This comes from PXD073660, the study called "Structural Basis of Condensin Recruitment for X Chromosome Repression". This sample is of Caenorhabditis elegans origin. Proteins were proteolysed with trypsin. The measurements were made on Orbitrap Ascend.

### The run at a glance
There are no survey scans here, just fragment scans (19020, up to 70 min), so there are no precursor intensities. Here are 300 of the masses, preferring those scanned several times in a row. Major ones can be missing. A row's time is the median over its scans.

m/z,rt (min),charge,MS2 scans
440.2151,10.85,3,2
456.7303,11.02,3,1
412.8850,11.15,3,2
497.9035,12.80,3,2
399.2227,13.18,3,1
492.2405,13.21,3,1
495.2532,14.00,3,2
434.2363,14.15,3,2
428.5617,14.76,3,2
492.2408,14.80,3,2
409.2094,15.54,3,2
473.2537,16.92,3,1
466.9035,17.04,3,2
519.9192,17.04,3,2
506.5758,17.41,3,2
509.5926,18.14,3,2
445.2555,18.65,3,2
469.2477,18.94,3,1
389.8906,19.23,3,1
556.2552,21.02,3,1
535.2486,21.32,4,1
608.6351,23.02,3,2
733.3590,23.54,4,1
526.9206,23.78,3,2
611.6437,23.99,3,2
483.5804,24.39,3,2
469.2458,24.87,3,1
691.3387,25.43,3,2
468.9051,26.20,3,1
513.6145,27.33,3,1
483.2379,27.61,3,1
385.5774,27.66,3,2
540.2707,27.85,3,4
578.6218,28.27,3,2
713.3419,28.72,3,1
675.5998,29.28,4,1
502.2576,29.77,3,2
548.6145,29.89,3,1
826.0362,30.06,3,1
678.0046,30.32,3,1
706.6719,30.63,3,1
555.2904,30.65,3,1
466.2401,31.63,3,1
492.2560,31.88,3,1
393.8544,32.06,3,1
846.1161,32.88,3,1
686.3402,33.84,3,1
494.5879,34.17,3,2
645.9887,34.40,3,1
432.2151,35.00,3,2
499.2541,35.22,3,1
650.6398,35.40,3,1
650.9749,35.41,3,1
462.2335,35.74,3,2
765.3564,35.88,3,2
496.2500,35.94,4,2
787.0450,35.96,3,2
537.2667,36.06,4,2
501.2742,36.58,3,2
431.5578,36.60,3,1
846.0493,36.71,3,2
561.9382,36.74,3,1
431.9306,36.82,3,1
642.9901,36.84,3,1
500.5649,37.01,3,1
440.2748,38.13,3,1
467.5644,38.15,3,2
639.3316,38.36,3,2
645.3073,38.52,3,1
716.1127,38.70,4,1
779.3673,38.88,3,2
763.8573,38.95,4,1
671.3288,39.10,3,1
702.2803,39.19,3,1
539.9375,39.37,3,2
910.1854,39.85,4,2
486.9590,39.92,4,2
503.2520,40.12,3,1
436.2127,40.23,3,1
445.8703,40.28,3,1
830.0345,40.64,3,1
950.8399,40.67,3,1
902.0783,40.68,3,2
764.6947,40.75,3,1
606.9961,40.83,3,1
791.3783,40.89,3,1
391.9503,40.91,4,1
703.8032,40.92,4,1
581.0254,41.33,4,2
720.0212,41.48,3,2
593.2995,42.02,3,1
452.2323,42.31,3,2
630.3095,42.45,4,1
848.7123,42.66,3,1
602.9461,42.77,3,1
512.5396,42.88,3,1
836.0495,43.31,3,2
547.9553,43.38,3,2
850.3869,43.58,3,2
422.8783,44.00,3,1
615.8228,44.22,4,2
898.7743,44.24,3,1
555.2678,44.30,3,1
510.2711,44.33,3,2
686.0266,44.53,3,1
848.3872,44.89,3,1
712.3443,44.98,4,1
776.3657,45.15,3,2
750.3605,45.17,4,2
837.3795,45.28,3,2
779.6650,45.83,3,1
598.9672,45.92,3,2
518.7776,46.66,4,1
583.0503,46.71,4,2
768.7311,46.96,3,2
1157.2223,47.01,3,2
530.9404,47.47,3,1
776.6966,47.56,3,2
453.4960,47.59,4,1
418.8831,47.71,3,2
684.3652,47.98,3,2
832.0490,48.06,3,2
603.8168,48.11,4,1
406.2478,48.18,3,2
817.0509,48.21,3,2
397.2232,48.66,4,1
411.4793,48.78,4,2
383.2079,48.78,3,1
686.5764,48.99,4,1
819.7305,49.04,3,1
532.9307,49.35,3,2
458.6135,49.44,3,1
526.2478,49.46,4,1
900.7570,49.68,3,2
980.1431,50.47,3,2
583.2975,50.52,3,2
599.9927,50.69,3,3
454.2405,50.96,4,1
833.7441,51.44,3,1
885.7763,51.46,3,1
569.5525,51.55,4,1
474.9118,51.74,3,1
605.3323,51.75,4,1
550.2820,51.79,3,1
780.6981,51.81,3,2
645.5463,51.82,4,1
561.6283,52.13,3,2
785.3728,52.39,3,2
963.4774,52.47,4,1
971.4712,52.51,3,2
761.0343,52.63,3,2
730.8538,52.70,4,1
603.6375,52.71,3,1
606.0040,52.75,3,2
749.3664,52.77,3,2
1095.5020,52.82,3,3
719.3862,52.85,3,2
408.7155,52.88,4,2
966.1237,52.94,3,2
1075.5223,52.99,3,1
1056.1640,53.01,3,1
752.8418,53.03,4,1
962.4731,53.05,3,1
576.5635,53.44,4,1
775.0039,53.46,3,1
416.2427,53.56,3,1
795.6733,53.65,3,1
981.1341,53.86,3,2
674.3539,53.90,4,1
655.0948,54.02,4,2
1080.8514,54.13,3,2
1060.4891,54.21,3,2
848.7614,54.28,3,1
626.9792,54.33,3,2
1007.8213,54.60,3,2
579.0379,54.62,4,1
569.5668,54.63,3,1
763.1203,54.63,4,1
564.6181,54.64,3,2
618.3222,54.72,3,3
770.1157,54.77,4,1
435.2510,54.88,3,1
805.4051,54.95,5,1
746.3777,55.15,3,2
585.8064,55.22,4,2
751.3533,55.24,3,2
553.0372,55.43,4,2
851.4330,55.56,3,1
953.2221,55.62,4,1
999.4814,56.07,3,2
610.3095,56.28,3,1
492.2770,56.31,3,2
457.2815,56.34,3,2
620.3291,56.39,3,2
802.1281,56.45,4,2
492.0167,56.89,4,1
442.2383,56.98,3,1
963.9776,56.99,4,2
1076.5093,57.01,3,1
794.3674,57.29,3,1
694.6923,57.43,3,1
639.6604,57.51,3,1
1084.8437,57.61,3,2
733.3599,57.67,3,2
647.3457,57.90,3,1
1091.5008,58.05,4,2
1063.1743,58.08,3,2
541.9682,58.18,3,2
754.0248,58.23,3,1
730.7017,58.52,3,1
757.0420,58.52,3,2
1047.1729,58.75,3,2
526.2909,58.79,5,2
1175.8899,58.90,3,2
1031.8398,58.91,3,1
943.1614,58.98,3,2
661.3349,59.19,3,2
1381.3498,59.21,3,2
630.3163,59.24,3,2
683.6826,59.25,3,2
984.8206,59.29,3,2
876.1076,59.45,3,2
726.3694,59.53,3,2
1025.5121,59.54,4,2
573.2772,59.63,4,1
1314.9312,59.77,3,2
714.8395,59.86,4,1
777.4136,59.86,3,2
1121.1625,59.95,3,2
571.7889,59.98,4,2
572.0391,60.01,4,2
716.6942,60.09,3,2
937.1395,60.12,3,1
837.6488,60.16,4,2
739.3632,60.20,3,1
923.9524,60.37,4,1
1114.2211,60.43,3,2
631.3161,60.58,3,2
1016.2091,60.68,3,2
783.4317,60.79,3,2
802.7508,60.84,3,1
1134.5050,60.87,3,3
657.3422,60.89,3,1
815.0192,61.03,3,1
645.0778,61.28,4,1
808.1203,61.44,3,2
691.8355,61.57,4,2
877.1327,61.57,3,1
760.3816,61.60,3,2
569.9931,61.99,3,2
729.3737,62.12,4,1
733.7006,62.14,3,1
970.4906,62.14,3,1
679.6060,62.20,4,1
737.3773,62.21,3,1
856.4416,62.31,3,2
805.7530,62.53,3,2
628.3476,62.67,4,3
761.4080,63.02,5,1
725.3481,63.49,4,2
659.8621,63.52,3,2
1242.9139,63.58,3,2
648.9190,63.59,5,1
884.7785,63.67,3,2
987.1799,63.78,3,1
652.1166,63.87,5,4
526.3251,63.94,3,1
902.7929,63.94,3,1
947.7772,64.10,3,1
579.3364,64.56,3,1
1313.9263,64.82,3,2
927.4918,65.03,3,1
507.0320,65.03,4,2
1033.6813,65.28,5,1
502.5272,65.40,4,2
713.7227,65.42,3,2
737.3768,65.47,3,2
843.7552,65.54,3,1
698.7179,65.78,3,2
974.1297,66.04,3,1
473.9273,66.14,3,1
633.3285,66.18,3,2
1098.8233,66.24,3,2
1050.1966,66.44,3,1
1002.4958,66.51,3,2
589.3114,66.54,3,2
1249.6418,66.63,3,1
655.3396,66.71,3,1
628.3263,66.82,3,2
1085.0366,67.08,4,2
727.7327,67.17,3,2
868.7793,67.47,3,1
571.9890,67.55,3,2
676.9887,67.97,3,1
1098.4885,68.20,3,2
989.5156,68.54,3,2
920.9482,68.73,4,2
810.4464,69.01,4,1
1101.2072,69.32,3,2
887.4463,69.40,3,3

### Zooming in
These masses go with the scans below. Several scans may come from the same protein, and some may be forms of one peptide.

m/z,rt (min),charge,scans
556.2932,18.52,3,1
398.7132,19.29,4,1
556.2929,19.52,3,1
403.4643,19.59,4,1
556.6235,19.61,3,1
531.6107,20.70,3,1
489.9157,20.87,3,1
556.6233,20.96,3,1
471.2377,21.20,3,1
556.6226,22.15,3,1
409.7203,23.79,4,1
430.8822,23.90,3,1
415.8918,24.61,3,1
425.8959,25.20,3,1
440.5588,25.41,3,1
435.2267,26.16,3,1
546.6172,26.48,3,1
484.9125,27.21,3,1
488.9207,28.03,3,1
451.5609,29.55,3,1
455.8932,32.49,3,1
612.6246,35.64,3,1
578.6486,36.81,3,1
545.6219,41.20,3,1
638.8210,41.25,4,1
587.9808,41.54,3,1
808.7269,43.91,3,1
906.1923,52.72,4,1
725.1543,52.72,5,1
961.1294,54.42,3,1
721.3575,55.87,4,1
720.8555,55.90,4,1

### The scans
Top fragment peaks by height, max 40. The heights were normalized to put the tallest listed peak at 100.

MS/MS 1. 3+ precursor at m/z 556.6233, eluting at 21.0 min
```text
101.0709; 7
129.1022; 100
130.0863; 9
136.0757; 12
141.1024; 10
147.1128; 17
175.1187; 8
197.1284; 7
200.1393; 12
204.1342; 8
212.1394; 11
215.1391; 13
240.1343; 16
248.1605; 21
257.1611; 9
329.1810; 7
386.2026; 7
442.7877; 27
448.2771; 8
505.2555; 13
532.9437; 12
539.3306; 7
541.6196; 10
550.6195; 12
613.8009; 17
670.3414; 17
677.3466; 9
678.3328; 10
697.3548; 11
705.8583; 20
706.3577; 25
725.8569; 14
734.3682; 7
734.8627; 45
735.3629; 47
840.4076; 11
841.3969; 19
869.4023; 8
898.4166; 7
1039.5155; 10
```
Identified fragments: 147.11 y1 | 248.16 y2 | 448.28 y4 | 677.35 y6 | 840.41 y7 | 613.80 y10^2 | 670.34 y11^2 | 734.86 y12^2 | 532.94 y13^3 | 200.14 b2 | 329.18 b3 | 129.10 y1-18 | 130.09 y1-17 | 725.86 y12-18^2 | 550.62 precursor-18^3 | 136.08 imm Y | 735.36 y12^2 isotope
Possible sequences:
  AKEIAEK(cm)YNDTVTK (0.70)
From: Mitotic chromosome and X-chromosome-associated protein mix-1 (mix-1, Q09591), if the peptide is right

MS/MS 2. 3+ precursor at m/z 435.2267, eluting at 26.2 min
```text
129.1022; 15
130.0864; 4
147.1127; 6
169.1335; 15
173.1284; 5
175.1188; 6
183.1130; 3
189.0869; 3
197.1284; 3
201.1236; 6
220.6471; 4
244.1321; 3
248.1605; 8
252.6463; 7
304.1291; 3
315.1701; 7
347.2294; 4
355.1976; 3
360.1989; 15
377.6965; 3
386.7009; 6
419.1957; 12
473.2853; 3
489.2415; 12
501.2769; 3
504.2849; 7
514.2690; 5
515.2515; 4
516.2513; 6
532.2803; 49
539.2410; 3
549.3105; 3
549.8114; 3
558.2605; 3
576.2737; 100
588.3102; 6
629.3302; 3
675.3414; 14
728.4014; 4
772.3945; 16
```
Identified fragments: 175.12 y1 | 360.20 y3 | 489.24 y4 | 576.27 y5 | 675.34 y6 | 772.39 y7 | 386.70 y7^2 | 419.20 b3 | 532.28 b4 | 629.33 b5 | 315.17 b5^2 | 728.40 b6 | 558.26 y5-18 | 377.70 y7-18^2 | 355.20 b3-64 | 514.27 b4-18 | 515.25 b4-17 | 504.28 a4 | 169.13 internal PV-28 | 197.13 internal PV
Possible sequences:
  (ac)-KTM(ox)IPVSENAR (0.40)
From: Mitotic chromosome and X-chromosome-associated protein mix-1 (mix-1, Q09591), if the peptide is right

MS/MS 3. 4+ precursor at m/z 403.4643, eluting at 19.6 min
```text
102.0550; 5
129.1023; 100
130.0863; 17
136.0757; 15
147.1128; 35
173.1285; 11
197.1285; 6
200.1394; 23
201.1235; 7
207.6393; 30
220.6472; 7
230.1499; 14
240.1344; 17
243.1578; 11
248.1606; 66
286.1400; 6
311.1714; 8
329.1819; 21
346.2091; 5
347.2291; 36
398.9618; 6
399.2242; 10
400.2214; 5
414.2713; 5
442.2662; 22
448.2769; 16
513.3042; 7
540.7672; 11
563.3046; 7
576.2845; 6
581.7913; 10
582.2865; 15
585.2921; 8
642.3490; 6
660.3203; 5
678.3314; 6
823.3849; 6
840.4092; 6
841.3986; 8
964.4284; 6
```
Identified fragments: 147.11 y1 | 248.16 y2 | 347.23 y3 | 448.28 y4 | 563.30 y5 | 678.33 y6 | 841.40 y7 | 585.29 y10^2 | 200.14 b2 | 329.18 b3 | 442.27 b4 | 513.30 b5 | 642.35 b6 | 582.29 b10^2 | 129.10 y1-18 | 130.09 y1-17 | 230.15 y2-18 | 660.32 y6-18 | 823.38 y7-18 | 540.77 y9-18^2 | 576.28 y10-18^2 | 311.17 b3-18 | 414.27 a4 | 398.96 precursor-18^4 | 173.13 internal TV-28 | 201.12 internal TV | 102.06 imm E | 136.08 imm Y
Possible sequences:
  AKEIAEKYN(deam)DTVTK (0.85)
From: Mitotic chromosome and X-chromosome-associated protein mix-1 (mix-1, Q09591)

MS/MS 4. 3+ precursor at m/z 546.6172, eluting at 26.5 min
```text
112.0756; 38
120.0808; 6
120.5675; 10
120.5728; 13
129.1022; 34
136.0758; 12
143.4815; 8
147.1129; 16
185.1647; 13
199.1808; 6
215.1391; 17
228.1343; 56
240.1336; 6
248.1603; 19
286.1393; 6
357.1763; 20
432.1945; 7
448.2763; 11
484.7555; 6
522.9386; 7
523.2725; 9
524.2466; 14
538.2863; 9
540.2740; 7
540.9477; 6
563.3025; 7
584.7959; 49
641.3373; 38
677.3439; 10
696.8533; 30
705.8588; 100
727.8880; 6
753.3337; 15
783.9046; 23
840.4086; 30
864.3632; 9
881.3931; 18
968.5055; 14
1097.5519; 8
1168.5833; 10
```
Against scan 3, the neutral mass is about 27.00 Da heavier. Shared peaks include that scan's y1, y2, y4 and y5.
Identified fragments: 147.11 y1 | 248.16 y2 | 448.28 y4 | 563.30 y5 | 677.34 y6 | 840.41 y7 | 968.51 y8 | 484.76 y8^2 | 1097.55 y9 | 1168.58 y10 | 584.80 y10^2 | 641.34 y11^2 | 705.86 y12^2 | 783.90 y13^2 | 522.94 y13^3 | 228.13 b2 | 357.18 b3 | 129.10 y1-18 | 540.27 y9-18^2 | 696.85 y12-18^2 | 286.14 internal K(fo)E | 136.08 imm Y | 523.27 y13^3 isotope
Possible sequences:
  AK(fo)EIAEKYNDTVTK (0.90)
From: Mitotic chromosome and X-chromosome-associated protein mix-1 (mix-1, Q09591)

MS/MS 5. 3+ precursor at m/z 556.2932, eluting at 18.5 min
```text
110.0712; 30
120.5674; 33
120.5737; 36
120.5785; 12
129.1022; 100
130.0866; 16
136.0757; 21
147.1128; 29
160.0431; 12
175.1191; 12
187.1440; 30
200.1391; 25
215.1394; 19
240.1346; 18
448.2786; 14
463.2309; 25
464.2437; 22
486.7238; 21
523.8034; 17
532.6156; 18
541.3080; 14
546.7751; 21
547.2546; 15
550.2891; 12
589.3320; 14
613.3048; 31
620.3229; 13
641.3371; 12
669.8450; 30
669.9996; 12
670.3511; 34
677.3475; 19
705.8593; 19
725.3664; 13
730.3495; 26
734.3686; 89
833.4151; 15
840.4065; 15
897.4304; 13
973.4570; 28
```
Identified fragments: 147.11 y1 | 448.28 y4 | 677.35 y6 | 840.41 y7 | 613.30 y10^2 | 669.85 y11^2 | 734.37 y12^2 | 532.62 y13^3 | 200.14 b2 | 129.10 y1-18 | 130.09 y1-17 | 725.37 y12-18^2 | 550.29 precursor-18^3 | 463.23 internal K(cam)YN | 136.08 imm Y | 670.35 y11^2 isotope
Possible sequences:
  AKEIAEK(cam)YNDTVTK (0.40)
  AKEIAE(cam)KYNDTVTK (0.15)
  AKEIAEKYND(cam)TVTK (0.10)
Localization is not certain.
From: Mitotic chromosome and X-chromosome-associated protein mix-1 (mix-1, Q09591), if the peptide is right

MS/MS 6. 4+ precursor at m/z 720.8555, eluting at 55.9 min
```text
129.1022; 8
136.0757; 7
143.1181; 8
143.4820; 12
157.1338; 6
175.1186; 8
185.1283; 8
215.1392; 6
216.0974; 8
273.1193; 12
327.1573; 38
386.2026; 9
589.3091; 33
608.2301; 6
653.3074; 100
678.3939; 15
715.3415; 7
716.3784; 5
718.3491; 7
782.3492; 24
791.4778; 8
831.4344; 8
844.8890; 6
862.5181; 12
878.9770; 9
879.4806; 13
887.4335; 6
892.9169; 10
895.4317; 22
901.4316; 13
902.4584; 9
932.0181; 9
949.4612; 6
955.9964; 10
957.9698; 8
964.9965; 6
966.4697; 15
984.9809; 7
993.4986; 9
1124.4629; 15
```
Identified fragments: 175.12 y1 | 653.31 y5 | 327.16 y5^2 | 782.35 y6 | 895.43 y7 | 966.47 y8 | 878.98 y16^2 | 216.10 b2 | 273.12 b3 | 386.20 b4 | 1124.46 b11 | 844.89 b17^2 | 901.43 b18^2 | 957.97 b19^2 | 993.50 b20^2 | 589.31 y5-64 | 718.35 y6-64 | 831.43 y7-64 | 892.92 b18-17^2 | 984.98 b20-17^2 | 157.13 internal AL-28 | 185.13 internal AL | 136.08 imm Y | 879.48 y16^2 isotope
Possible sequences:
  TNGIMTGGYNDPGNKPALIALEPM(ox)YAR (0.90)
From: Mitotic chromosome and X-chromosome-associated protein mix-1 (mix-1, Q09591)

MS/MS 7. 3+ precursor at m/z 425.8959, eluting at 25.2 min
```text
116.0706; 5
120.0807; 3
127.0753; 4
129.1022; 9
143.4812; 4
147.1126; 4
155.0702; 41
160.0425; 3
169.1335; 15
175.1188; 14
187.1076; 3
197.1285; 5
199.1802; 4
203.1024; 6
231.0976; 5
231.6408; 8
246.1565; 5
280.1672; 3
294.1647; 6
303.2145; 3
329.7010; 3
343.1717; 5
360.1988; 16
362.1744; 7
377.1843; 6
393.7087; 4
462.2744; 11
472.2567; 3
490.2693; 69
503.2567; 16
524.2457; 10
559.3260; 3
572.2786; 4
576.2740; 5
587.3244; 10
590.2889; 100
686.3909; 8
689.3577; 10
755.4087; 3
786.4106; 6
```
Identified fragments: 175.12 y1 | 246.16 y2 | 360.20 y3 | 503.26 y4 | 590.29 y5 | 689.36 y6 | 786.41 y7 | 393.71 y7^2 | 377.18 b3 | 490.27 b4 | 587.32 b5 | 294.16 b5^2 | 686.39 b6 | 343.17 y3-17 | 572.28 y5-18 | 472.26 b4-18 | 755.41 b7-18 | 462.27 a4 | 559.33 a5 | 169.13 internal PV-28 | 187.11 internal VS | 197.13 internal PV | 203.10 internal SE(me)-28 | 231.10 internal SE(me) | 362.17 internal TM(ox)I
Possible sequences:
  KTM(ox)IPVSE(me)NAR (0.90)
From: Mitotic chromosome and X-chromosome-associated protein mix-1 (mix-1, Q09591)

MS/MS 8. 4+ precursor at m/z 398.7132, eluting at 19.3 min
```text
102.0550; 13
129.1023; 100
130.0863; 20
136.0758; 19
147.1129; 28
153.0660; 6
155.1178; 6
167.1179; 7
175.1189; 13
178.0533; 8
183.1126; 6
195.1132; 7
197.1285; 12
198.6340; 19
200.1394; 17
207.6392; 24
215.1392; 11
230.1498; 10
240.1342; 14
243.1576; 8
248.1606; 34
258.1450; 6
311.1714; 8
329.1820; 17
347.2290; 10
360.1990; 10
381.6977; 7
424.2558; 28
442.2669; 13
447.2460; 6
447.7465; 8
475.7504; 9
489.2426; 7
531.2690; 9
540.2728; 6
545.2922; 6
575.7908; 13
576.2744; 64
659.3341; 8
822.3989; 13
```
Against scan 3, this peptide measures about 19.00 Da lighter. The peaks in common include that scan's b2, b3, b4, y1, y2 and y3. Shifted by that mass, divided by the ion's charge: that scan's y6 to 659.33, y7 to 822.40, y10^2 to 575.79.
Identified fragments: 147.11 y1 | 248.16 y2 | 347.23 y3 | 545.29 y5 | 659.33 y6 | 822.40 y7 | 475.75 y8^2 | 540.27 y9^2 | 575.79 y10^2 | 200.14 b2 | 329.18 b3 | 442.27 b4 | 129.10 y1-18 | 130.09 y1-17 | 230.15 y2-18 | 531.27 y9-18^2 | 183.11 b2-17 | 311.17 b3-18 | 424.26 b4-18 | 240.13 internal KE-18 | 258.15 internal KE | 102.06 imm E | 136.08 imm Y
Possible sequences:
  AKEIAEKYNDT(-h2o)VTK (0.55)
  AKEIAEKYND(-h2o)TVTK (0.30)
Localization is not certain.
From: Mitotic chromosome and X-chromosome-associated protein mix-1 (mix-1, Q09591)

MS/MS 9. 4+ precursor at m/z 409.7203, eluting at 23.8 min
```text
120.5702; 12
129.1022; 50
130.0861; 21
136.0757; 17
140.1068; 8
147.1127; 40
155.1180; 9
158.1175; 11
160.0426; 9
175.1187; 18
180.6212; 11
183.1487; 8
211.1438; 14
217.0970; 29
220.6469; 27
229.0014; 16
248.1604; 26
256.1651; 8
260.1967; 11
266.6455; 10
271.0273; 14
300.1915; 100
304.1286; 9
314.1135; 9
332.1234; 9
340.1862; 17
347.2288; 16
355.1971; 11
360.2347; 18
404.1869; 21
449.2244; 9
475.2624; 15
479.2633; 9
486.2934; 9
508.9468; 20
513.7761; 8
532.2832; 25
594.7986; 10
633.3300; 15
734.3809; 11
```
Identified fragments: 147.11 y1 | 248.16 y2 | 347.23 y3 | 355.20 b3 | 594.80 b10^2 | 129.10 y1-18 | 130.09 y1-17 | 136.08 imm Y
Possible sequences:
  (+26)-AKEIAEKYNDTVTK (0.40)
From: Mitotic chromosome and X-chromosome-associated protein mix-1 (mix-1, Q09591), if the peptide is right

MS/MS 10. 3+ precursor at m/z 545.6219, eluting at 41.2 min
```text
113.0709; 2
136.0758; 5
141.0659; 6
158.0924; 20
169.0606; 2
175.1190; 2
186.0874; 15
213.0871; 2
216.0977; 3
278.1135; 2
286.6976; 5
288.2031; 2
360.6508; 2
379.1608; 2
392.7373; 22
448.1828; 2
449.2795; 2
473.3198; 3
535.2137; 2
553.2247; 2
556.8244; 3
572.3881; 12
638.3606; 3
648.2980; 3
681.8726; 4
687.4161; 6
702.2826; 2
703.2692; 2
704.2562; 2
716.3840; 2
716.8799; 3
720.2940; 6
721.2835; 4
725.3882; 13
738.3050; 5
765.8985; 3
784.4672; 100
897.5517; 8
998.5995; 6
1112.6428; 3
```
Identified fragments: 175.12 y1 | 288.20 y2 | 473.32 y3 | 572.39 y4 | 286.70 y4^2 | 687.42 y5 | 784.47 y6 | 392.74 y6^2 | 897.55 y7 | 449.28 y7^2 | 998.60 y8 | 1112.64 y9 | 556.82 y9^2 | 638.36 y10^2 | 681.87 y11^2 | 725.39 y12^2 | 186.09 b2 | 738.31 b7 | 716.38 y12-18^2 | 716.88 y12-17^2 | 169.06 b2-17 | 720.29 b7-18 | 721.28 b7-17 | 158.09 a2 | 213.09 internal PD | 216.10 internal NT | 278.11 internal YN | 379.16 internal YNT | 136.08 imm Y
Possible sequences:
  NASSYNTLPDVK(cam)LR (0.90)
From: Mitotic chromosome and X-chromosome-associated protein mix-1 (mix-1, Q09591)

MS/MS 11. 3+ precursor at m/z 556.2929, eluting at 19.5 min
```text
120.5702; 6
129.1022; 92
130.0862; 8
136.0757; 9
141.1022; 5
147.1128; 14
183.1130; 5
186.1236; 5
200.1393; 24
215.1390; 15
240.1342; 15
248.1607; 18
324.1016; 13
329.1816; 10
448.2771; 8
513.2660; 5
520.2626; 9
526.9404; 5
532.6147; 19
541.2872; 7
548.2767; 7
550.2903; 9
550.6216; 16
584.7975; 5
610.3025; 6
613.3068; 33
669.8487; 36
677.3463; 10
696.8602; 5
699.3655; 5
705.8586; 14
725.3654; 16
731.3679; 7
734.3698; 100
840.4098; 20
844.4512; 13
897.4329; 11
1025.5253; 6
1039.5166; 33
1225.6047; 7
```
Relative to scan 4, this peptide measures about 29.03 Da heavier. Shared peaks include that scan's y1, y2, y4, y6 and y7. Shifted by that mass, divided by the ion's charge: scan 4's y13^3 to 532.61.
Identified fragments: 147.11 y1 | 248.16 y2 | 448.28 y4 | 677.35 y6 | 840.41 y7 | 1025.53 y8 | 513.27 y8^2 | 1225.60 y10 | 613.31 y10^2 | 669.85 y11^2 | 734.37 y12^2 | 532.61 y13^3 | 200.14 b2 | 329.18 b3 | 610.30 b10^2 | 129.10 y1-18 | 130.09 y1-17 | 725.37 y12-18^2 | 183.11 b2-17 | 550.29 precursor-18^3 | 550.62 precursor-17^3 | 136.08 imm Y
Possible sequences:
  AKEIAEK(cam)YNDTVTK (0.70)
From: Mitotic chromosome and X-chromosome-associated protein mix-1 (mix-1, Q09591), if the peptide is right

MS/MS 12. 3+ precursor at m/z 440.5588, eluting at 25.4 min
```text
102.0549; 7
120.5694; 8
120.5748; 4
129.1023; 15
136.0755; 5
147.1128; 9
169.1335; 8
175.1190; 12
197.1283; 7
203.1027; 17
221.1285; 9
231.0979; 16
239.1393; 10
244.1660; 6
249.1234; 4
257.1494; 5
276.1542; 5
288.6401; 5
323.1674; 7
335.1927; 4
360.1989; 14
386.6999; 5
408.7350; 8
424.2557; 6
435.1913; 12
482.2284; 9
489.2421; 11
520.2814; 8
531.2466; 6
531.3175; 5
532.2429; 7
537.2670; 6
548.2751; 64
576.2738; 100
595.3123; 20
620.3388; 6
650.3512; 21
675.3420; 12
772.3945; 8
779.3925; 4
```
Identified fragments: 175.12 y1 | 360.20 y3 | 489.24 y4 | 576.27 y5 | 288.64 y5^2 | 675.34 y6 | 772.39 y7 | 386.70 y7^2 | 435.19 b3 | 548.28 b4 | 323.17 b5^2 | 531.25 b4-17 | 520.28 a4 | 169.13 internal PV-28 | 197.13 internal PV | 102.05 imm E
Possible sequences:
  K(cm)TM(ox)IPVSENAR (0.40)
From: Mitotic chromosome and X-chromosome-associated protein mix-1 (mix-1, Q09591), if the peptide is right

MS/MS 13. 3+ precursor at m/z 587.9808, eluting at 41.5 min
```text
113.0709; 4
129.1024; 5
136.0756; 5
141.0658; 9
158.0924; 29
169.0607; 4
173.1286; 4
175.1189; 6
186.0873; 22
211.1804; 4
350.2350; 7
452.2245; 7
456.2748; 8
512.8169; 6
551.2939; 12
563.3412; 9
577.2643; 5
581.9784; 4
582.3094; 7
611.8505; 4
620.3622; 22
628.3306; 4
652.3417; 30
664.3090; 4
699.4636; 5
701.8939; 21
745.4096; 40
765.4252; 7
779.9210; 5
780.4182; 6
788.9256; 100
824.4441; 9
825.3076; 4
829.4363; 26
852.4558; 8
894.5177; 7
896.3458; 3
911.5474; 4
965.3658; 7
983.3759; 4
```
Compared with scan 10, the neutral mass is about 127.08 Da heavier. The peaks in common include that scan's b2 and y1. Shifted by that mass, divided by the ion's charge: that scan's y4 to 699.46 (y5 here), y4^2 to 350.24 (y5^2 here), y6 to 911.55 (y7 here), y6^2 to 456.27 (y7^2 here), y7^2 to 512.82 (y8^2 here).
Identified fragments: 175.12 y1 | 699.46 y5 | 350.24 y5^2 | 911.55 y7 | 456.27 y7^2 | 512.82 y8^2 | 563.34 y9^2 | 620.36 y10^2 | 701.89 y11^2 | 745.41 y12^2 | 788.93 y13^2 | 824.44 y14^2 | 186.09 b2 | 894.52 y7-17 | 611.85 y10-17^2 | 779.92 y13-18^2 | 780.42 y13-17^2 | 169.06 b2-17 | 158.09 a2 | 581.98 precursor-18^3 | 582.31 precursor-17^3 | 136.08 imm Y
Possible sequences:
  NASSYNTLPDVK(fo)LRR (0.90)
From: Mitotic chromosome and X-chromosome-associated protein mix-1 (mix-1, Q09591)

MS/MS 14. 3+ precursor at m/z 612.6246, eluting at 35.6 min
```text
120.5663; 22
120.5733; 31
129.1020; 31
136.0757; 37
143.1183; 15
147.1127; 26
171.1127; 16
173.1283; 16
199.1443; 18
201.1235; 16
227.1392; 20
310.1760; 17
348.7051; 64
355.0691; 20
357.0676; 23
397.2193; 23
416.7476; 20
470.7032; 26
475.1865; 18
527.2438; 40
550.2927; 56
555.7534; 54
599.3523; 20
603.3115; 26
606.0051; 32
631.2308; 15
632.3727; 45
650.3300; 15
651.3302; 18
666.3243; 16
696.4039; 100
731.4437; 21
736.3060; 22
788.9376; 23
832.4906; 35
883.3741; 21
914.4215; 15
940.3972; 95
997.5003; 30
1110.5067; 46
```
Identified fragments: 599.35 y6 | 696.40 y7 | 348.71 y7^2 | 397.22 y8-18^2 | 136.08 imm Y
Possible sequences:
  TNGIM(ox)TGGYNDPGNKPAL (0.60)
From: Mitotic chromosome and X-chromosome-associated protein mix-1 (mix-1, Q09591), if the peptide is right

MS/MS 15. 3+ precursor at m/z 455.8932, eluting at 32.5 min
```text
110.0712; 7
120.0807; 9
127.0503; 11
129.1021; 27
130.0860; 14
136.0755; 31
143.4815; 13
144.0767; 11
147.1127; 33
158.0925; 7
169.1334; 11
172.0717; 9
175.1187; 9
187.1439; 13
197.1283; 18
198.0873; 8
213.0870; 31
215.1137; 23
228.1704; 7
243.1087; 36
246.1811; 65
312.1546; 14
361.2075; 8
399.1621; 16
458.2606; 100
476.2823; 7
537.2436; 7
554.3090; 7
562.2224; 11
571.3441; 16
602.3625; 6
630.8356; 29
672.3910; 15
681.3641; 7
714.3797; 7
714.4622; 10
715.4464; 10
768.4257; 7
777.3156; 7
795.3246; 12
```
Identified fragments: 147.11 y1 | 246.18 y2 | 361.21 y3 | 458.26 y4 | 571.34 y5 | 672.39 y6 | 172.07 b1 | 243.11 b2 | 795.32 b7 | 129.10 y1-18 | 130.09 y1-17 | 228.17 y2-18 | 768.43 y7-18 | 399.16 b4-18 | 562.22 b5-18 | 777.32 b7-18 | 144.08 a1 | 215.11 a2 | 213.09 internal PD | 312.15 internal PDV | 136.08 imm Y
Possible sequences:
  (cam)-NASSYNTLPDVK (0.90)
From: Mitotic chromosome and X-chromosome-associated protein mix-1 (mix-1, Q09591)

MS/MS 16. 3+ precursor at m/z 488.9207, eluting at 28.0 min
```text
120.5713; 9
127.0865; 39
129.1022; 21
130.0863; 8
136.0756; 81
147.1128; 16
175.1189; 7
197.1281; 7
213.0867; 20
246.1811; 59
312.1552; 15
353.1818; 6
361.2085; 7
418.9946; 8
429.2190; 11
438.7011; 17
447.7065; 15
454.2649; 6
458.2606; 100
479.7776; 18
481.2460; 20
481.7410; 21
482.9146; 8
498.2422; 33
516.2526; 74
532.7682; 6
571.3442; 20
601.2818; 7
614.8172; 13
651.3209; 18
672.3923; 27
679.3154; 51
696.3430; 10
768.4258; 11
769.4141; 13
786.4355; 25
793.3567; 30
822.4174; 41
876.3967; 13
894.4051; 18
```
Compared with scan 15, this peptide measures about 99.08 Da heavier. The peaks in common include scan 15's y1, y2, y3, y4, y5 and y6. Moved by the same mass: scan 15's b7 to 894.41 (b8 here).
Identified fragments: 147.11 y1 | 246.18 y2 | 361.21 y3 | 458.26 y4 | 571.34 y5 | 672.39 y6 | 786.44 y7 | 429.22 b4 | 516.25 b5 | 679.32 b6 | 793.36 b7 | 894.41 b8 | 447.71 b8^2 | 129.10 y1-18 | 130.09 y1-17 | 768.43 y7-18 | 769.41 y7-17 | 498.24 b5-18 | 876.40 b8-18 | 438.70 b8-18^2 | 601.28 b11-18^2 | 651.32 a6 | 482.91 precursor-18^3 | 213.09 internal PD | 312.16 internal PDV | 136.08 imm Y
Possible sequences:
  RNASSYNTLPDVK (0.99)
From: Mitotic chromosome and X-chromosome-associated protein mix-1 (mix-1, Q09591)

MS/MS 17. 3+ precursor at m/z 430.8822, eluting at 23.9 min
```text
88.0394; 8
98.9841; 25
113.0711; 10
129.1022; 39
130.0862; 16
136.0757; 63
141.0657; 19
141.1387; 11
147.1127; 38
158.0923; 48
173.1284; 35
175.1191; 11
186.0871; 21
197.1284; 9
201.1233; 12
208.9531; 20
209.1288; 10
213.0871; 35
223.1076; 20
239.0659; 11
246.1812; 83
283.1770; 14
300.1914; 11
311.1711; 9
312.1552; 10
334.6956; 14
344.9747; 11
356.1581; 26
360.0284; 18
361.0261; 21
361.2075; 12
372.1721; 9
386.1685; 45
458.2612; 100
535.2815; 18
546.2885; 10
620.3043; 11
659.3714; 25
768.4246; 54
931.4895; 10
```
Against scan 15, the neutral mass is about 75.03 Da lighter. The peaks in common include scan 15's y1, y2, y3 and y4.
Identified fragments: 147.11 y1 | 246.18 y2 | 361.21 y3 | 458.26 y4 | 768.42 y7 | 931.49 y8 | 186.09 b2 | 129.10 y1-18 | 130.09 y1-17 | 158.09 a2 | 197.13 internal T(-h2o)L | 213.09 internal PD | 311.17 internal NT(-h2o)L | 312.16 internal PDV | 88.04 imm D | 136.08 imm Y
Possible sequences:
  NASSYNT(-h2o)LPDVK (0.85)
From: Mitotic chromosome and X-chromosome-associated protein mix-1 (mix-1, Q09591)

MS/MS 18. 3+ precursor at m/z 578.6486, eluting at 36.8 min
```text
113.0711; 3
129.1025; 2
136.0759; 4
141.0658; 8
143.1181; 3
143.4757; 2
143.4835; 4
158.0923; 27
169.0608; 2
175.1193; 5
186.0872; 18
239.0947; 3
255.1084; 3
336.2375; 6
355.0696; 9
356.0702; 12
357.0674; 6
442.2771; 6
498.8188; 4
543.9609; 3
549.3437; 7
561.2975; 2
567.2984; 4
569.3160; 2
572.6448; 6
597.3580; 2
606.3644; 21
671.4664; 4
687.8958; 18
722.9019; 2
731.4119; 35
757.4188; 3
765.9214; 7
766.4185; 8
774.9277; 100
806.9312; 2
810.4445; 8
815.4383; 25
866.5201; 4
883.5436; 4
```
Compared with scan 13, this peptide measures about 28.00 Da lighter. Shared peaks include that scan's b2 and y1. Moved by the same mass, divided by the ion's charge: that scan's y5 to 671.47, y5^2 to 336.24, y7 to 883.54, y7^2 to 442.28, y8^2 to 498.82.
Identified fragments: 175.12 y1 | 671.47 y5 | 336.24 y5^2 | 883.54 y7 | 442.28 y7^2 | 498.82 y8^2 | 549.34 y9^2 | 606.36 y10^2 | 687.90 y11^2 | 731.41 y12^2 | 774.93 y13^2 | 810.44 y14^2 | 186.09 b2 | 866.52 y7-17 | 597.36 y10-18^2 | 722.90 y12-17^2 | 765.92 y13-18^2 | 766.42 y13-17^2 | 169.06 b2-17 | 255.11 b3-18 | 158.09 a2 | 572.64 precursor-18^3 | 136.08 imm Y
Possible sequences:
  NASSYNTLPDVKLRR (0.99)
From: Mitotic chromosome and X-chromosome-associated protein mix-1 (mix-1, Q09591)

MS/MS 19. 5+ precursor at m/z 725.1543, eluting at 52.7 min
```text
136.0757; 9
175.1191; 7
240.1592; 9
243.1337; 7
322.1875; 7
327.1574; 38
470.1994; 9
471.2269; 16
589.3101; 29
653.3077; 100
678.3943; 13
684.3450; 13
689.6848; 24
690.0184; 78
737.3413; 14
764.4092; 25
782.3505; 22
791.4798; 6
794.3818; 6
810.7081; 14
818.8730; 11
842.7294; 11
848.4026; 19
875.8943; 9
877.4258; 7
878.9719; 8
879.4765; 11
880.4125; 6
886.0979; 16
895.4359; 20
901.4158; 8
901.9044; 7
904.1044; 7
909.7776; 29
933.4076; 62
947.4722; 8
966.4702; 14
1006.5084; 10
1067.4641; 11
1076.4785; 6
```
Identified fragments: no assignments
Possible sequences: unidentified

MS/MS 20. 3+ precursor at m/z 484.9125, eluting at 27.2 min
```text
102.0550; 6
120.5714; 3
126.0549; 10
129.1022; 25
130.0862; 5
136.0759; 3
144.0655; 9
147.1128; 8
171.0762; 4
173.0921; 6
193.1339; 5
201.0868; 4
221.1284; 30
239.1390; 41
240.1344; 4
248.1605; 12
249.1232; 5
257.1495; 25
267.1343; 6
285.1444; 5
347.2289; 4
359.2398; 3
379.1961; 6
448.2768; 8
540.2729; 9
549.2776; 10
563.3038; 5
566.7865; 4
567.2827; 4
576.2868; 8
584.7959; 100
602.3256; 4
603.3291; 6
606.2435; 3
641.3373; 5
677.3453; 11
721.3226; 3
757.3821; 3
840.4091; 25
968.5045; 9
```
Against scan 3, the neutral mass is about 158.11 Da lighter. The peaks in common include scan 3's y1, y2, y3, y4 and y5.
Identified fragments: 147.11 y1 | 248.16 y2 | 347.23 y3 | 448.28 y4 | 563.30 y5 | 677.35 y6 | 840.41 y7 | 968.50 y8 | 549.28 y9^2 | 584.80 y10^2 | 641.34 y11^2 | 285.14 b2 | 129.10 y1-18 | 130.09 y1-17 | 540.27 y9-18^2 | 576.29 y10-17^2 | 267.13 b2-18 | 144.07 a1 | 257.15 a2 | 173.09 internal AE-28 | 201.09 internal AE | 102.06 imm E | 136.08 imm Y
Possible sequences:
  (ac)-EIAEKYNDTVTK (0.85)
From: Mitotic chromosome and X-chromosome-associated protein mix-1 (mix-1, Q09591)

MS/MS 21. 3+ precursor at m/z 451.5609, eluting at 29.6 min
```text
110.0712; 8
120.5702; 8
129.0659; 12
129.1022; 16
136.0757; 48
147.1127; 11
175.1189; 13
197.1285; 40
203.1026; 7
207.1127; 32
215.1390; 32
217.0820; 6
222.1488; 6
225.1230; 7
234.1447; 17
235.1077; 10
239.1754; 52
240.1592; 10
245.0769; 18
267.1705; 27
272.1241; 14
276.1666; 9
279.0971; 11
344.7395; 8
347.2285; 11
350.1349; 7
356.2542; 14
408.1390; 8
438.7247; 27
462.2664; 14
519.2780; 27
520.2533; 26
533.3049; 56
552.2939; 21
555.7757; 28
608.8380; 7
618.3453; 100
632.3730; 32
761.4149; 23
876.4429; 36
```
Identified fragments: 175.12 y1 | 276.17 y2 | 462.27 y3 | 533.30 y4 | 632.37 y5 | 761.41 y6 | 876.44 y7 | 438.72 y7^2 | 520.25 y8^2 | 555.78 y9^2 | 225.12 b2-18 | 215.14 a2 | 207.11 internal AY-28 | 217.08 internal DE-28 | 235.11 internal AY | 245.08 internal DE | 279.10 internal YD | 350.13 internal AYD | 408.14 internal YDE | 136.08 imm Y
Possible sequences:
  EIAYDEVAK(cm)TR (0.75)
From: Mitotic chromosome and X-chromosome-associated protein mix-1 (mix-1, Q09591), if the peptide is right

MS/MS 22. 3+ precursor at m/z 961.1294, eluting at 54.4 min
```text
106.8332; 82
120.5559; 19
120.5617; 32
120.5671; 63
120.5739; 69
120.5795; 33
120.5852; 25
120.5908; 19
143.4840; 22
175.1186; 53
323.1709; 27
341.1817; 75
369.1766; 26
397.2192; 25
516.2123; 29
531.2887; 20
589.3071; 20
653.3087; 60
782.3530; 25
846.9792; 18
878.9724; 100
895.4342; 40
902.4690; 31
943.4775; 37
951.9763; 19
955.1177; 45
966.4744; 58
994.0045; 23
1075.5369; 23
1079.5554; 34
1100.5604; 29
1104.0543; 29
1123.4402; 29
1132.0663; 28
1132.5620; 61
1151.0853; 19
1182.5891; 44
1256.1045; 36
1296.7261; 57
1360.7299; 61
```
Against scan 6, the neutral mass is about 0.97 Da heavier. Recurring here: scan 6's y1, y5, y6, y7, y8 and y16^2.
Identified fragments: 175.12 y1 | 653.31 y5 | 782.35 y6 | 895.43 y7 | 966.47 y8 | 1079.56 y9 | 1360.73 y12 | 878.97 y16^2 | 994.00 y18^2 | 1075.54 y19^2 | 1104.05 y20^2 | 1132.56 y21^2 | 589.31 y5-64 | 902.47 y8-64 | 1296.73 y12-64 | 846.98 y16-64^2 | 1100.56 y21-64^2 | 369.18 b4-17 | 397.22 internal PGNK
Possible sequences:
  TNGIMTGGYN(deam)DPGNKPALIALEPM(ox)YAR (0.55)
  TN(deam)GIMTGGYNDPGNKPALIALEPM(ox)YAR (0.30)
Localization is not certain.
From: Mitotic chromosome and X-chromosome-associated protein mix-1 (mix-1, Q09591)

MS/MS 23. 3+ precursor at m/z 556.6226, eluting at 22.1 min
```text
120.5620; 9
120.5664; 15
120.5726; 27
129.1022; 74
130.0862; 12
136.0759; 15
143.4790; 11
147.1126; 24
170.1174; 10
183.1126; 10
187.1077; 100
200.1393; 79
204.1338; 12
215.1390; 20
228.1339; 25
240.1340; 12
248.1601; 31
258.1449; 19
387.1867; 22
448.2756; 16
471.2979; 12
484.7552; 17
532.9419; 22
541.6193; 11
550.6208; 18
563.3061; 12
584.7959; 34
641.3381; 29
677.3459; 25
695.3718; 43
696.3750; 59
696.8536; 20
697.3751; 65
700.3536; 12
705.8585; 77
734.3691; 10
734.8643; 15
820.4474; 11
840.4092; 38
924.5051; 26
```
Compared with scan 4, this peptide measures about 30.02 Da heavier. Shared peaks include that scan's y4, y5, y6, y7, y8^2, y10^2, y11^2 and y12^2. Moved by the same mass, divided by the ion's charge: that scan's b2 to 258.14, b3 to 387.19, y13^3 to 532.94.
Identified fragments: 147.11 y1 | 248.16 y2 | 448.28 y4 | 563.31 y5 | 677.35 y6 | 840.41 y7 | 484.76 y8^2 | 584.80 y10^2 | 641.34 y11^2 | 705.86 y12^2 | 532.94 y13^3 | 258.14 b2 | 387.19 b3 | 700.35 b6 | 129.10 y1-18 | 130.09 y1-17 | 696.85 y12-18^2 | 240.13 b2-18 | 120.57 b2-18^2 | 550.62 precursor-18^3 | 136.08 imm Y
Possible sequences:
  AK(cm)EIAEKYNDTVTK (0.70)
From: Mitotic chromosome and X-chromosome-associated protein mix-1 (mix-1, Q09591), if the peptide is right

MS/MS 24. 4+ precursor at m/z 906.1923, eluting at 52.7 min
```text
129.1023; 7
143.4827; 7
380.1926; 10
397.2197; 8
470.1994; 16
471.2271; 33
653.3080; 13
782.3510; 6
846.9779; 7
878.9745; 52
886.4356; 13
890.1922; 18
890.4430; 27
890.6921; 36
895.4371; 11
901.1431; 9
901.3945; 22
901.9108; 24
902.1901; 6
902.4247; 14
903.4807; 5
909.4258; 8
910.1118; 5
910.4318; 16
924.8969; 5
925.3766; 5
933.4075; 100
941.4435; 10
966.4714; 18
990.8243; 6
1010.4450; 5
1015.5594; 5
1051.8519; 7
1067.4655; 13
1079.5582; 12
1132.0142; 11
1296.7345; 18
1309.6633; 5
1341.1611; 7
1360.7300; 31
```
Identified fragments: no assignments
Possible sequences: unassigned

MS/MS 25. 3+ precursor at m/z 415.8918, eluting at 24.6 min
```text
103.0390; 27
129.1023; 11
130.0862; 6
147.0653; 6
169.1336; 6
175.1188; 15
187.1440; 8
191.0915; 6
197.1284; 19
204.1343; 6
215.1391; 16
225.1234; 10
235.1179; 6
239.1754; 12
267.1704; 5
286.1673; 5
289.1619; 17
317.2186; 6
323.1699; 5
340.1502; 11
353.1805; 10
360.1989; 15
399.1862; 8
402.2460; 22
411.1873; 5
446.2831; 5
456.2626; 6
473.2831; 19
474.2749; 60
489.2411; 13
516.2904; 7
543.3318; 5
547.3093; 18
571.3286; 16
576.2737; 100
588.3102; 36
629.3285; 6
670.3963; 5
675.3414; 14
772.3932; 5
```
Identified fragments: 175.12 y1 | 360.20 y3 | 489.24 y4 | 576.27 y5 | 675.34 y6 | 772.39 y7 | 474.27 b4 | 571.33 b5 | 286.17 b5^2 | 670.40 b6 | 456.26 b4-18 | 446.28 a4 | 543.33 a5 | 169.13 internal PV-28 | 197.13 internal PV
Possible sequences:
  KTMIPVSENAR (0.99)
From: Mitotic chromosome and X-chromosome-associated protein mix-1 (mix-1, Q09591)

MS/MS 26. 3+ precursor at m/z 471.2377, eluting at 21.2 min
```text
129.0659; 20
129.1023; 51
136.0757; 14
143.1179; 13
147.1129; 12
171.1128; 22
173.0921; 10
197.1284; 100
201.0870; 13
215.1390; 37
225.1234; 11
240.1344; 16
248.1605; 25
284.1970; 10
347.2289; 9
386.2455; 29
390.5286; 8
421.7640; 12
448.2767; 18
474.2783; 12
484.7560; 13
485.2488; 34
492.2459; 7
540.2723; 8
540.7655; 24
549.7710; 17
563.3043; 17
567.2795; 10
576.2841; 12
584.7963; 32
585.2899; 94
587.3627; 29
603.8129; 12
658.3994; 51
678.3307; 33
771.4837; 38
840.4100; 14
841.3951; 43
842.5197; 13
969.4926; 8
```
Compared with scan 3, this peptide measures about 199.14 Da lighter. Recurring here: that scan's y1, y2, y3, y4, y5, y6, y7 and y10^2.
Identified fragments: 147.11 y1 | 248.16 y2 | 347.23 y3 | 448.28 y4 | 563.30 y5 | 678.33 y6 | 841.40 y7 | 969.49 y8 | 485.25 y8^2 | 549.77 y9^2 | 585.29 y10^2 | 390.53 y10^3 | 129.10 y1-18 | 540.77 y9-18^2 | 576.28 y10-18^2 | 225.12 b2-18 | 215.14 a2 | 173.09 internal AE-28 | 201.09 internal AE | 492.25 internal AEKY | 136.08 imm Y
Possible sequences:
  EIAEKYN(deam)DTVTK (0.99)
From: Mitotic chromosome and X-chromosome-associated protein mix-1 (mix-1, Q09591)

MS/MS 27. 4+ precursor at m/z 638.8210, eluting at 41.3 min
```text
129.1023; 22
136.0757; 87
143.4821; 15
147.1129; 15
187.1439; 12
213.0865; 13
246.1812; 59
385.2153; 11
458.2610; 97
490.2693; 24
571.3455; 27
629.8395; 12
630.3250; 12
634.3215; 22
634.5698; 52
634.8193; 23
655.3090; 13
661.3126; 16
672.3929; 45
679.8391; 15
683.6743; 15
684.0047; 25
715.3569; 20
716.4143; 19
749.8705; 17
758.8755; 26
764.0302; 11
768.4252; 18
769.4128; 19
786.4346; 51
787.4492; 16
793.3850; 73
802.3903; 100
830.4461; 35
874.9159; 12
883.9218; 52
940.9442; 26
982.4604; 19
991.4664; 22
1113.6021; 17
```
Against scan 16, this peptide measures about 1087.51 Da heavier. The peaks in common include that scan's y1, y2, y4, y5, y6 and y7. Moved by the same mass, divided by the ion's charge: that scan's b8^2 to 991.47 (b18^2 here).
Identified fragments: 147.11 y1 | 246.18 y2 | 458.26 y4 | 571.35 y5 | 672.39 y6 | 786.43 y7 | 490.27 b4 | 679.84 b12^2 | 715.36 b13^2 | 758.88 b14^2 | 802.39 b15^2 | 883.92 b16^2 | 940.94 b17^2 | 991.47 b18^2 | 661.31 b18^3 | 129.10 y1-18 | 768.43 y7-18 | 769.41 y7-17 | 749.87 b14-18^2 | 793.39 b15-18^2 | 874.92 b16-18^2 | 982.46 b18-18^2 | 634.32 precursor-18^4 | 634.57 precursor-17^4 | 213.09 internal PD | 136.08 imm Y | 634.82 precursor-17^4 isotope
Possible sequences:
  KTM(ox)IPVSENARN(deam)ASSYNTLPDVK (0.55)
  KTM(ox)IPVSEN(deam)ARNASSYNTLPDVK (0.35)
Localization is not certain.
From: Mitotic chromosome and X-chromosome-associated protein mix-1 (mix-1, Q09591)

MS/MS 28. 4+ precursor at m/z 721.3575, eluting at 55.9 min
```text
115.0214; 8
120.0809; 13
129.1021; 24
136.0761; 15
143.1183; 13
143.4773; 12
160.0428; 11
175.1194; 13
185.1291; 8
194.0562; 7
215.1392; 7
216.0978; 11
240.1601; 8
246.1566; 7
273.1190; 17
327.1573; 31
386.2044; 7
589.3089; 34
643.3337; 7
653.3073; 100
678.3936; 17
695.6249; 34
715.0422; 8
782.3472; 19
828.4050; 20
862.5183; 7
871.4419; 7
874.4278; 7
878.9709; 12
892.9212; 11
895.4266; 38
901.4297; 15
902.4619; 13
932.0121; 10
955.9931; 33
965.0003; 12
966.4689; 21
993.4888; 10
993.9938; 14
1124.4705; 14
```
Identified fragments: 175.12 y1 | 246.16 y2 | 653.31 y5 | 327.16 y5^2 | 782.35 y6 | 895.43 y7 | 966.47 y8 | 878.97 y16^2 | 216.10 b2 | 273.12 b3 | 386.20 b4 | 1124.47 b11 | 901.43 b18^2 | 993.49 b20^2 | 589.31 y5-64 | 892.92 b18-17^2 | 185.13 internal AL | 136.08 imm Y | 993.99 b20^2 isotope
Possible sequences:
  TNGIMTGGYNDPGNKPALIALEPM(ox)YAR picked at isotope +2 (0.85)
From: Mitotic chromosome and X-chromosome-associated protein mix-1 (mix-1, Q09591)

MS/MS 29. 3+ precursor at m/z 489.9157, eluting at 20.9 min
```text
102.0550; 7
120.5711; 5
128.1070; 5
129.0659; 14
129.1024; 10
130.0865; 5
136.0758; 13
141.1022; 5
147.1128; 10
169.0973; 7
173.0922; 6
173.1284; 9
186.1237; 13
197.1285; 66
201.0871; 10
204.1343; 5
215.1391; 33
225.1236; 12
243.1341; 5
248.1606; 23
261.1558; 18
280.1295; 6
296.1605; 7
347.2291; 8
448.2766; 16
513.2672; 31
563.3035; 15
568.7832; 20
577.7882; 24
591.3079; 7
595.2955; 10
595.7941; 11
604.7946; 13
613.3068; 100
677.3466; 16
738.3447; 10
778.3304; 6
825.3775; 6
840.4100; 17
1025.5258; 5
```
Against scan 20, this peptide measures about 15.01 Da heavier. Shared peaks include scan 20's y1, y2, y3, y4, y5, y6 and y7.
Identified fragments: 147.11 y1 | 248.16 y2 | 347.23 y3 | 448.28 y4 | 563.30 y5 | 677.35 y6 | 840.41 y7 | 1025.53 y8 | 513.27 y8^2 | 577.79 y9^2 | 613.31 y10^2 | 243.13 b2 | 129.10 y1-18 | 130.09 y1-17 | 568.78 y9-18^2 | 604.79 y10-17^2 | 225.12 b2-18 | 296.16 b3-18 | 102.06 a1 | 215.14 a2 | 173.09 internal AE-28 | 201.09 internal AE | 136.08 imm Y
Possible sequences:
  EIAEK(cam)YNDTVTK (0.90)
From: Mitotic chromosome and X-chromosome-associated protein mix-1 (mix-1, Q09591)

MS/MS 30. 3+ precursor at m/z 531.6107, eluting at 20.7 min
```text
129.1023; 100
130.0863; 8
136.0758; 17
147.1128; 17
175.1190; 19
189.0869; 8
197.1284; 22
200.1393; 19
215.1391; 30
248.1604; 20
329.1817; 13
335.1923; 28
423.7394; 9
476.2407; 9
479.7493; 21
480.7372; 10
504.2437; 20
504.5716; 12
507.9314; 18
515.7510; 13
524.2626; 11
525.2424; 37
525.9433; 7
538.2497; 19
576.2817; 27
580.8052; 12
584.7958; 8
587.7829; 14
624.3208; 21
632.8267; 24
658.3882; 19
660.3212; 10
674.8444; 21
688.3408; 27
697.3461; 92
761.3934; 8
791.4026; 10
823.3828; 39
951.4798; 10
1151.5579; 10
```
Relative to scan 3, this peptide measures about 18.02 Da lighter. Shared peaks include scan 3's b2, b3, y1 and y2. Moved by the same mass, divided by the ion's charge: that scan's y6 to 660.32, y7 to 823.38, y10^2 to 576.28.
Identified fragments: 147.11 y1 | 248.16 y2 | 660.32 y6 | 823.38 y7 | 951.48 y8 | 476.24 y8^2 | 1151.56 y10 | 576.28 y10^2 | 632.83 y11^2 | 697.35 y12^2 | 761.39 y13^2 | 507.93 y13^3 | 200.14 b2 | 329.18 b3 | 129.10 y1-18 | 130.09 y1-17 | 688.34 y12-18^2 | 136.08 imm Y
Possible sequences:
  AKEIAEKYN(-nh3)DTVTK (0.70)
From: Mitotic chromosome and X-chromosome-associated protein mix-1 (mix-1, Q09591), if the peptide is right

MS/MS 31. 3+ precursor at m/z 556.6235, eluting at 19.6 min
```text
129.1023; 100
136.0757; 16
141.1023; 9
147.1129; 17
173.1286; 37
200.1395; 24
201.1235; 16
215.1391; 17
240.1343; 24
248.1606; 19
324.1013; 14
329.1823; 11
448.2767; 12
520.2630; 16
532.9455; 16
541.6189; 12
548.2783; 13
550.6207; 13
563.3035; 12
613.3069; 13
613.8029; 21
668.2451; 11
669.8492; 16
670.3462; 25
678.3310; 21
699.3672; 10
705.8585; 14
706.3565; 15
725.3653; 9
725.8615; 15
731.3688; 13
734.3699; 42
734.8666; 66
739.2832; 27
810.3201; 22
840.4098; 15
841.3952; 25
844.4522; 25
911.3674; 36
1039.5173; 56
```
Relative to scan 4, the neutral mass is about 30.02 Da heavier. Recurring here: that scan's y1, y2, y4, y5 and y7. Moved by the same mass, divided by the ion's charge: that scan's y13^3 to 532.95.
Identified fragments: 147.11 y1 | 248.16 y2 | 448.28 y4 | 563.30 y5 | 840.41 y7 | 613.80 y10^2 | 670.35 y11^2 | 734.87 y12^2 | 532.95 y13^3 | 200.14 b2 | 329.18 b3 | 129.10 y1-18 | 725.86 y12-18^2 | 550.62 precursor-18^3 | 136.08 imm Y
Possible sequences:
  AKEIAEK(cm)YNDTVTK (0.70)
From: Mitotic chromosome and X-chromosome-associated protein mix-1 (mix-1, Q09591), if the peptide is right

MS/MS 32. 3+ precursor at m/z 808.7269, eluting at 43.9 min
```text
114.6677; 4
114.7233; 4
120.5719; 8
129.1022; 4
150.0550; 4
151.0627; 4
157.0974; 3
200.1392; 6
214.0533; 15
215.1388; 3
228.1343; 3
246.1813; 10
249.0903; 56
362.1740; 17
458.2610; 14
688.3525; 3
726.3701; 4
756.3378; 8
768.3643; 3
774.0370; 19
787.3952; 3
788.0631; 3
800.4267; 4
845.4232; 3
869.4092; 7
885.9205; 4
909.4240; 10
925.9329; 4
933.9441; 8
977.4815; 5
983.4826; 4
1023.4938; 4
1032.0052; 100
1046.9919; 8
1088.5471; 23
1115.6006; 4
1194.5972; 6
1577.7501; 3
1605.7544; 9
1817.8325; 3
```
Identified fragments: 246.18 y2 | 458.26 y4 | 1194.60 y11 | 933.94 y17^2 | 983.48 y18^2 | 1032.01 y19^2 | 1088.55 y20^2 | 249.09 b2 | 362.17 b3 | 129.10 y1-18 | 787.40 precursor-64^3 | 215.14 internal TL
Possible sequences:
  TM(ox)IPVSENARN(deam)ASSYNTLPDVK (0.55)
  TM(ox)IPVSEN(deam)ARNASSYNTLPDVK (0.25)
Localization is not certain.
From: Mitotic chromosome and X-chromosome-associated protein mix-1 (mix-1, Q09591), if the peptide is right

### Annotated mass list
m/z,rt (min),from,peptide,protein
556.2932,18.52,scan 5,AKEIAEK(cam)YNDTVTK (only a guess),"mix-1, if the peptide is right"
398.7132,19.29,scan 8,AKEIAEKYNDT(-h2o)VTK (site uncertain),mix-1
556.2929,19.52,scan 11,AKEIAEK(cam)YNDTVTK (uncertain),"mix-1, if the peptide is right"
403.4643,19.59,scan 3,AKEIAEKYN(deam)DTVTK,mix-1
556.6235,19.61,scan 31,AKEIAEK(cm)YNDTVTK (uncertain),"mix-1, if the peptide is right"
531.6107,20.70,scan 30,AKEIAEKYN(-nh3)DTVTK (uncertain),"mix-1, if the peptide is right"
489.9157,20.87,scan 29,EIAEK(cam)YNDTVTK,mix-1
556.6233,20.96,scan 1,AKEIAEK(cm)YNDTVTK (uncertain),"mix-1, if the peptide is right"
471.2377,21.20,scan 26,EIAEKYN(deam)DTVTK,mix-1
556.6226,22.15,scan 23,AK(cm)EIAEKYNDTVTK (uncertain),"mix-1, if the peptide is right"
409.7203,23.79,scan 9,(+26)-AKEIAEKYNDTVTK (only a guess),"mix-1, if the peptide is right"
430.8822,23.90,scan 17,NASSYNT(-h2o)LPDVK,mix-1
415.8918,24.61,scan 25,KTMIPVSENAR,mix-1
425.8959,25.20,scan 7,KTM(ox)IPVSE(me)NAR,mix-1
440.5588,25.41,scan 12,K(cm)TM(ox)IPVSENAR (only a guess),"mix-1, if the peptide is right"
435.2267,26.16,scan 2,(ac)-KTM(ox)IPVSENAR (only a guess),"mix-1, if the peptide is right"
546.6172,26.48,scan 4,AK(fo)EIAEKYNDTVTK,mix-1
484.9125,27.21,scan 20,(ac)-EIAEKYNDTVTK,mix-1
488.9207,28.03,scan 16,RNASSYNTLPDVK,mix-1
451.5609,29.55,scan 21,EIAYDEVAK(cm)TR (uncertain),"mix-1, if the peptide is right"
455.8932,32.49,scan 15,(cam)-NASSYNTLPDVK,mix-1
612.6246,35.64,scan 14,TNGIM(ox)TGGYNDPGNKPAL (uncertain),"mix-1, if the peptide is right"
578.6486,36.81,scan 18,NASSYNTLPDVKLRR,mix-1
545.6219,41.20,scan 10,NASSYNTLPDVK(cam)LR,mix-1
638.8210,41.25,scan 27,KTM(ox)IPVSENARN(deam)ASSYNTLPDVK (site uncertain),mix-1
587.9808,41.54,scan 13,NASSYNTLPDVK(fo)LRR,mix-1
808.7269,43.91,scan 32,TM(ox)IPVSENARN(deam)ASSYNTLPDVK (uncertain),"mix-1, if the peptide is right"
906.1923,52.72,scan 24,unassigned,-
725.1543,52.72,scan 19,unassigned,-
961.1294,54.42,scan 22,TNGIMTGGYN(deam)DPGNKPALIALEPM(ox)YAR (site uncertain),mix-1
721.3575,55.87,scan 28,TNGIMTGGYNDPGNKPALIALEPM(ox)YAR picked at isotope +2,mix-1
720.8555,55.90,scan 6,TNGIMTGGYNDPGNKPALIALEPM(ox)YAR,mix-1

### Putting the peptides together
- Scans 3, 4, 6, 7, 8, 10, 13, 15, 16, 17, 18, 20, 22, 25, 26, 27, 28 and 29: 9 peptides of Mitotic chromosome and X-chromosome-associated protein mix-1 (mix-1, Q09591). These scans cover residues 580-619 and 673-699 of its 1244 residues. Scans 1, 2, 5, 9, 11, 12, 14, 21, 23, 30, 31 and 32 may belong here too.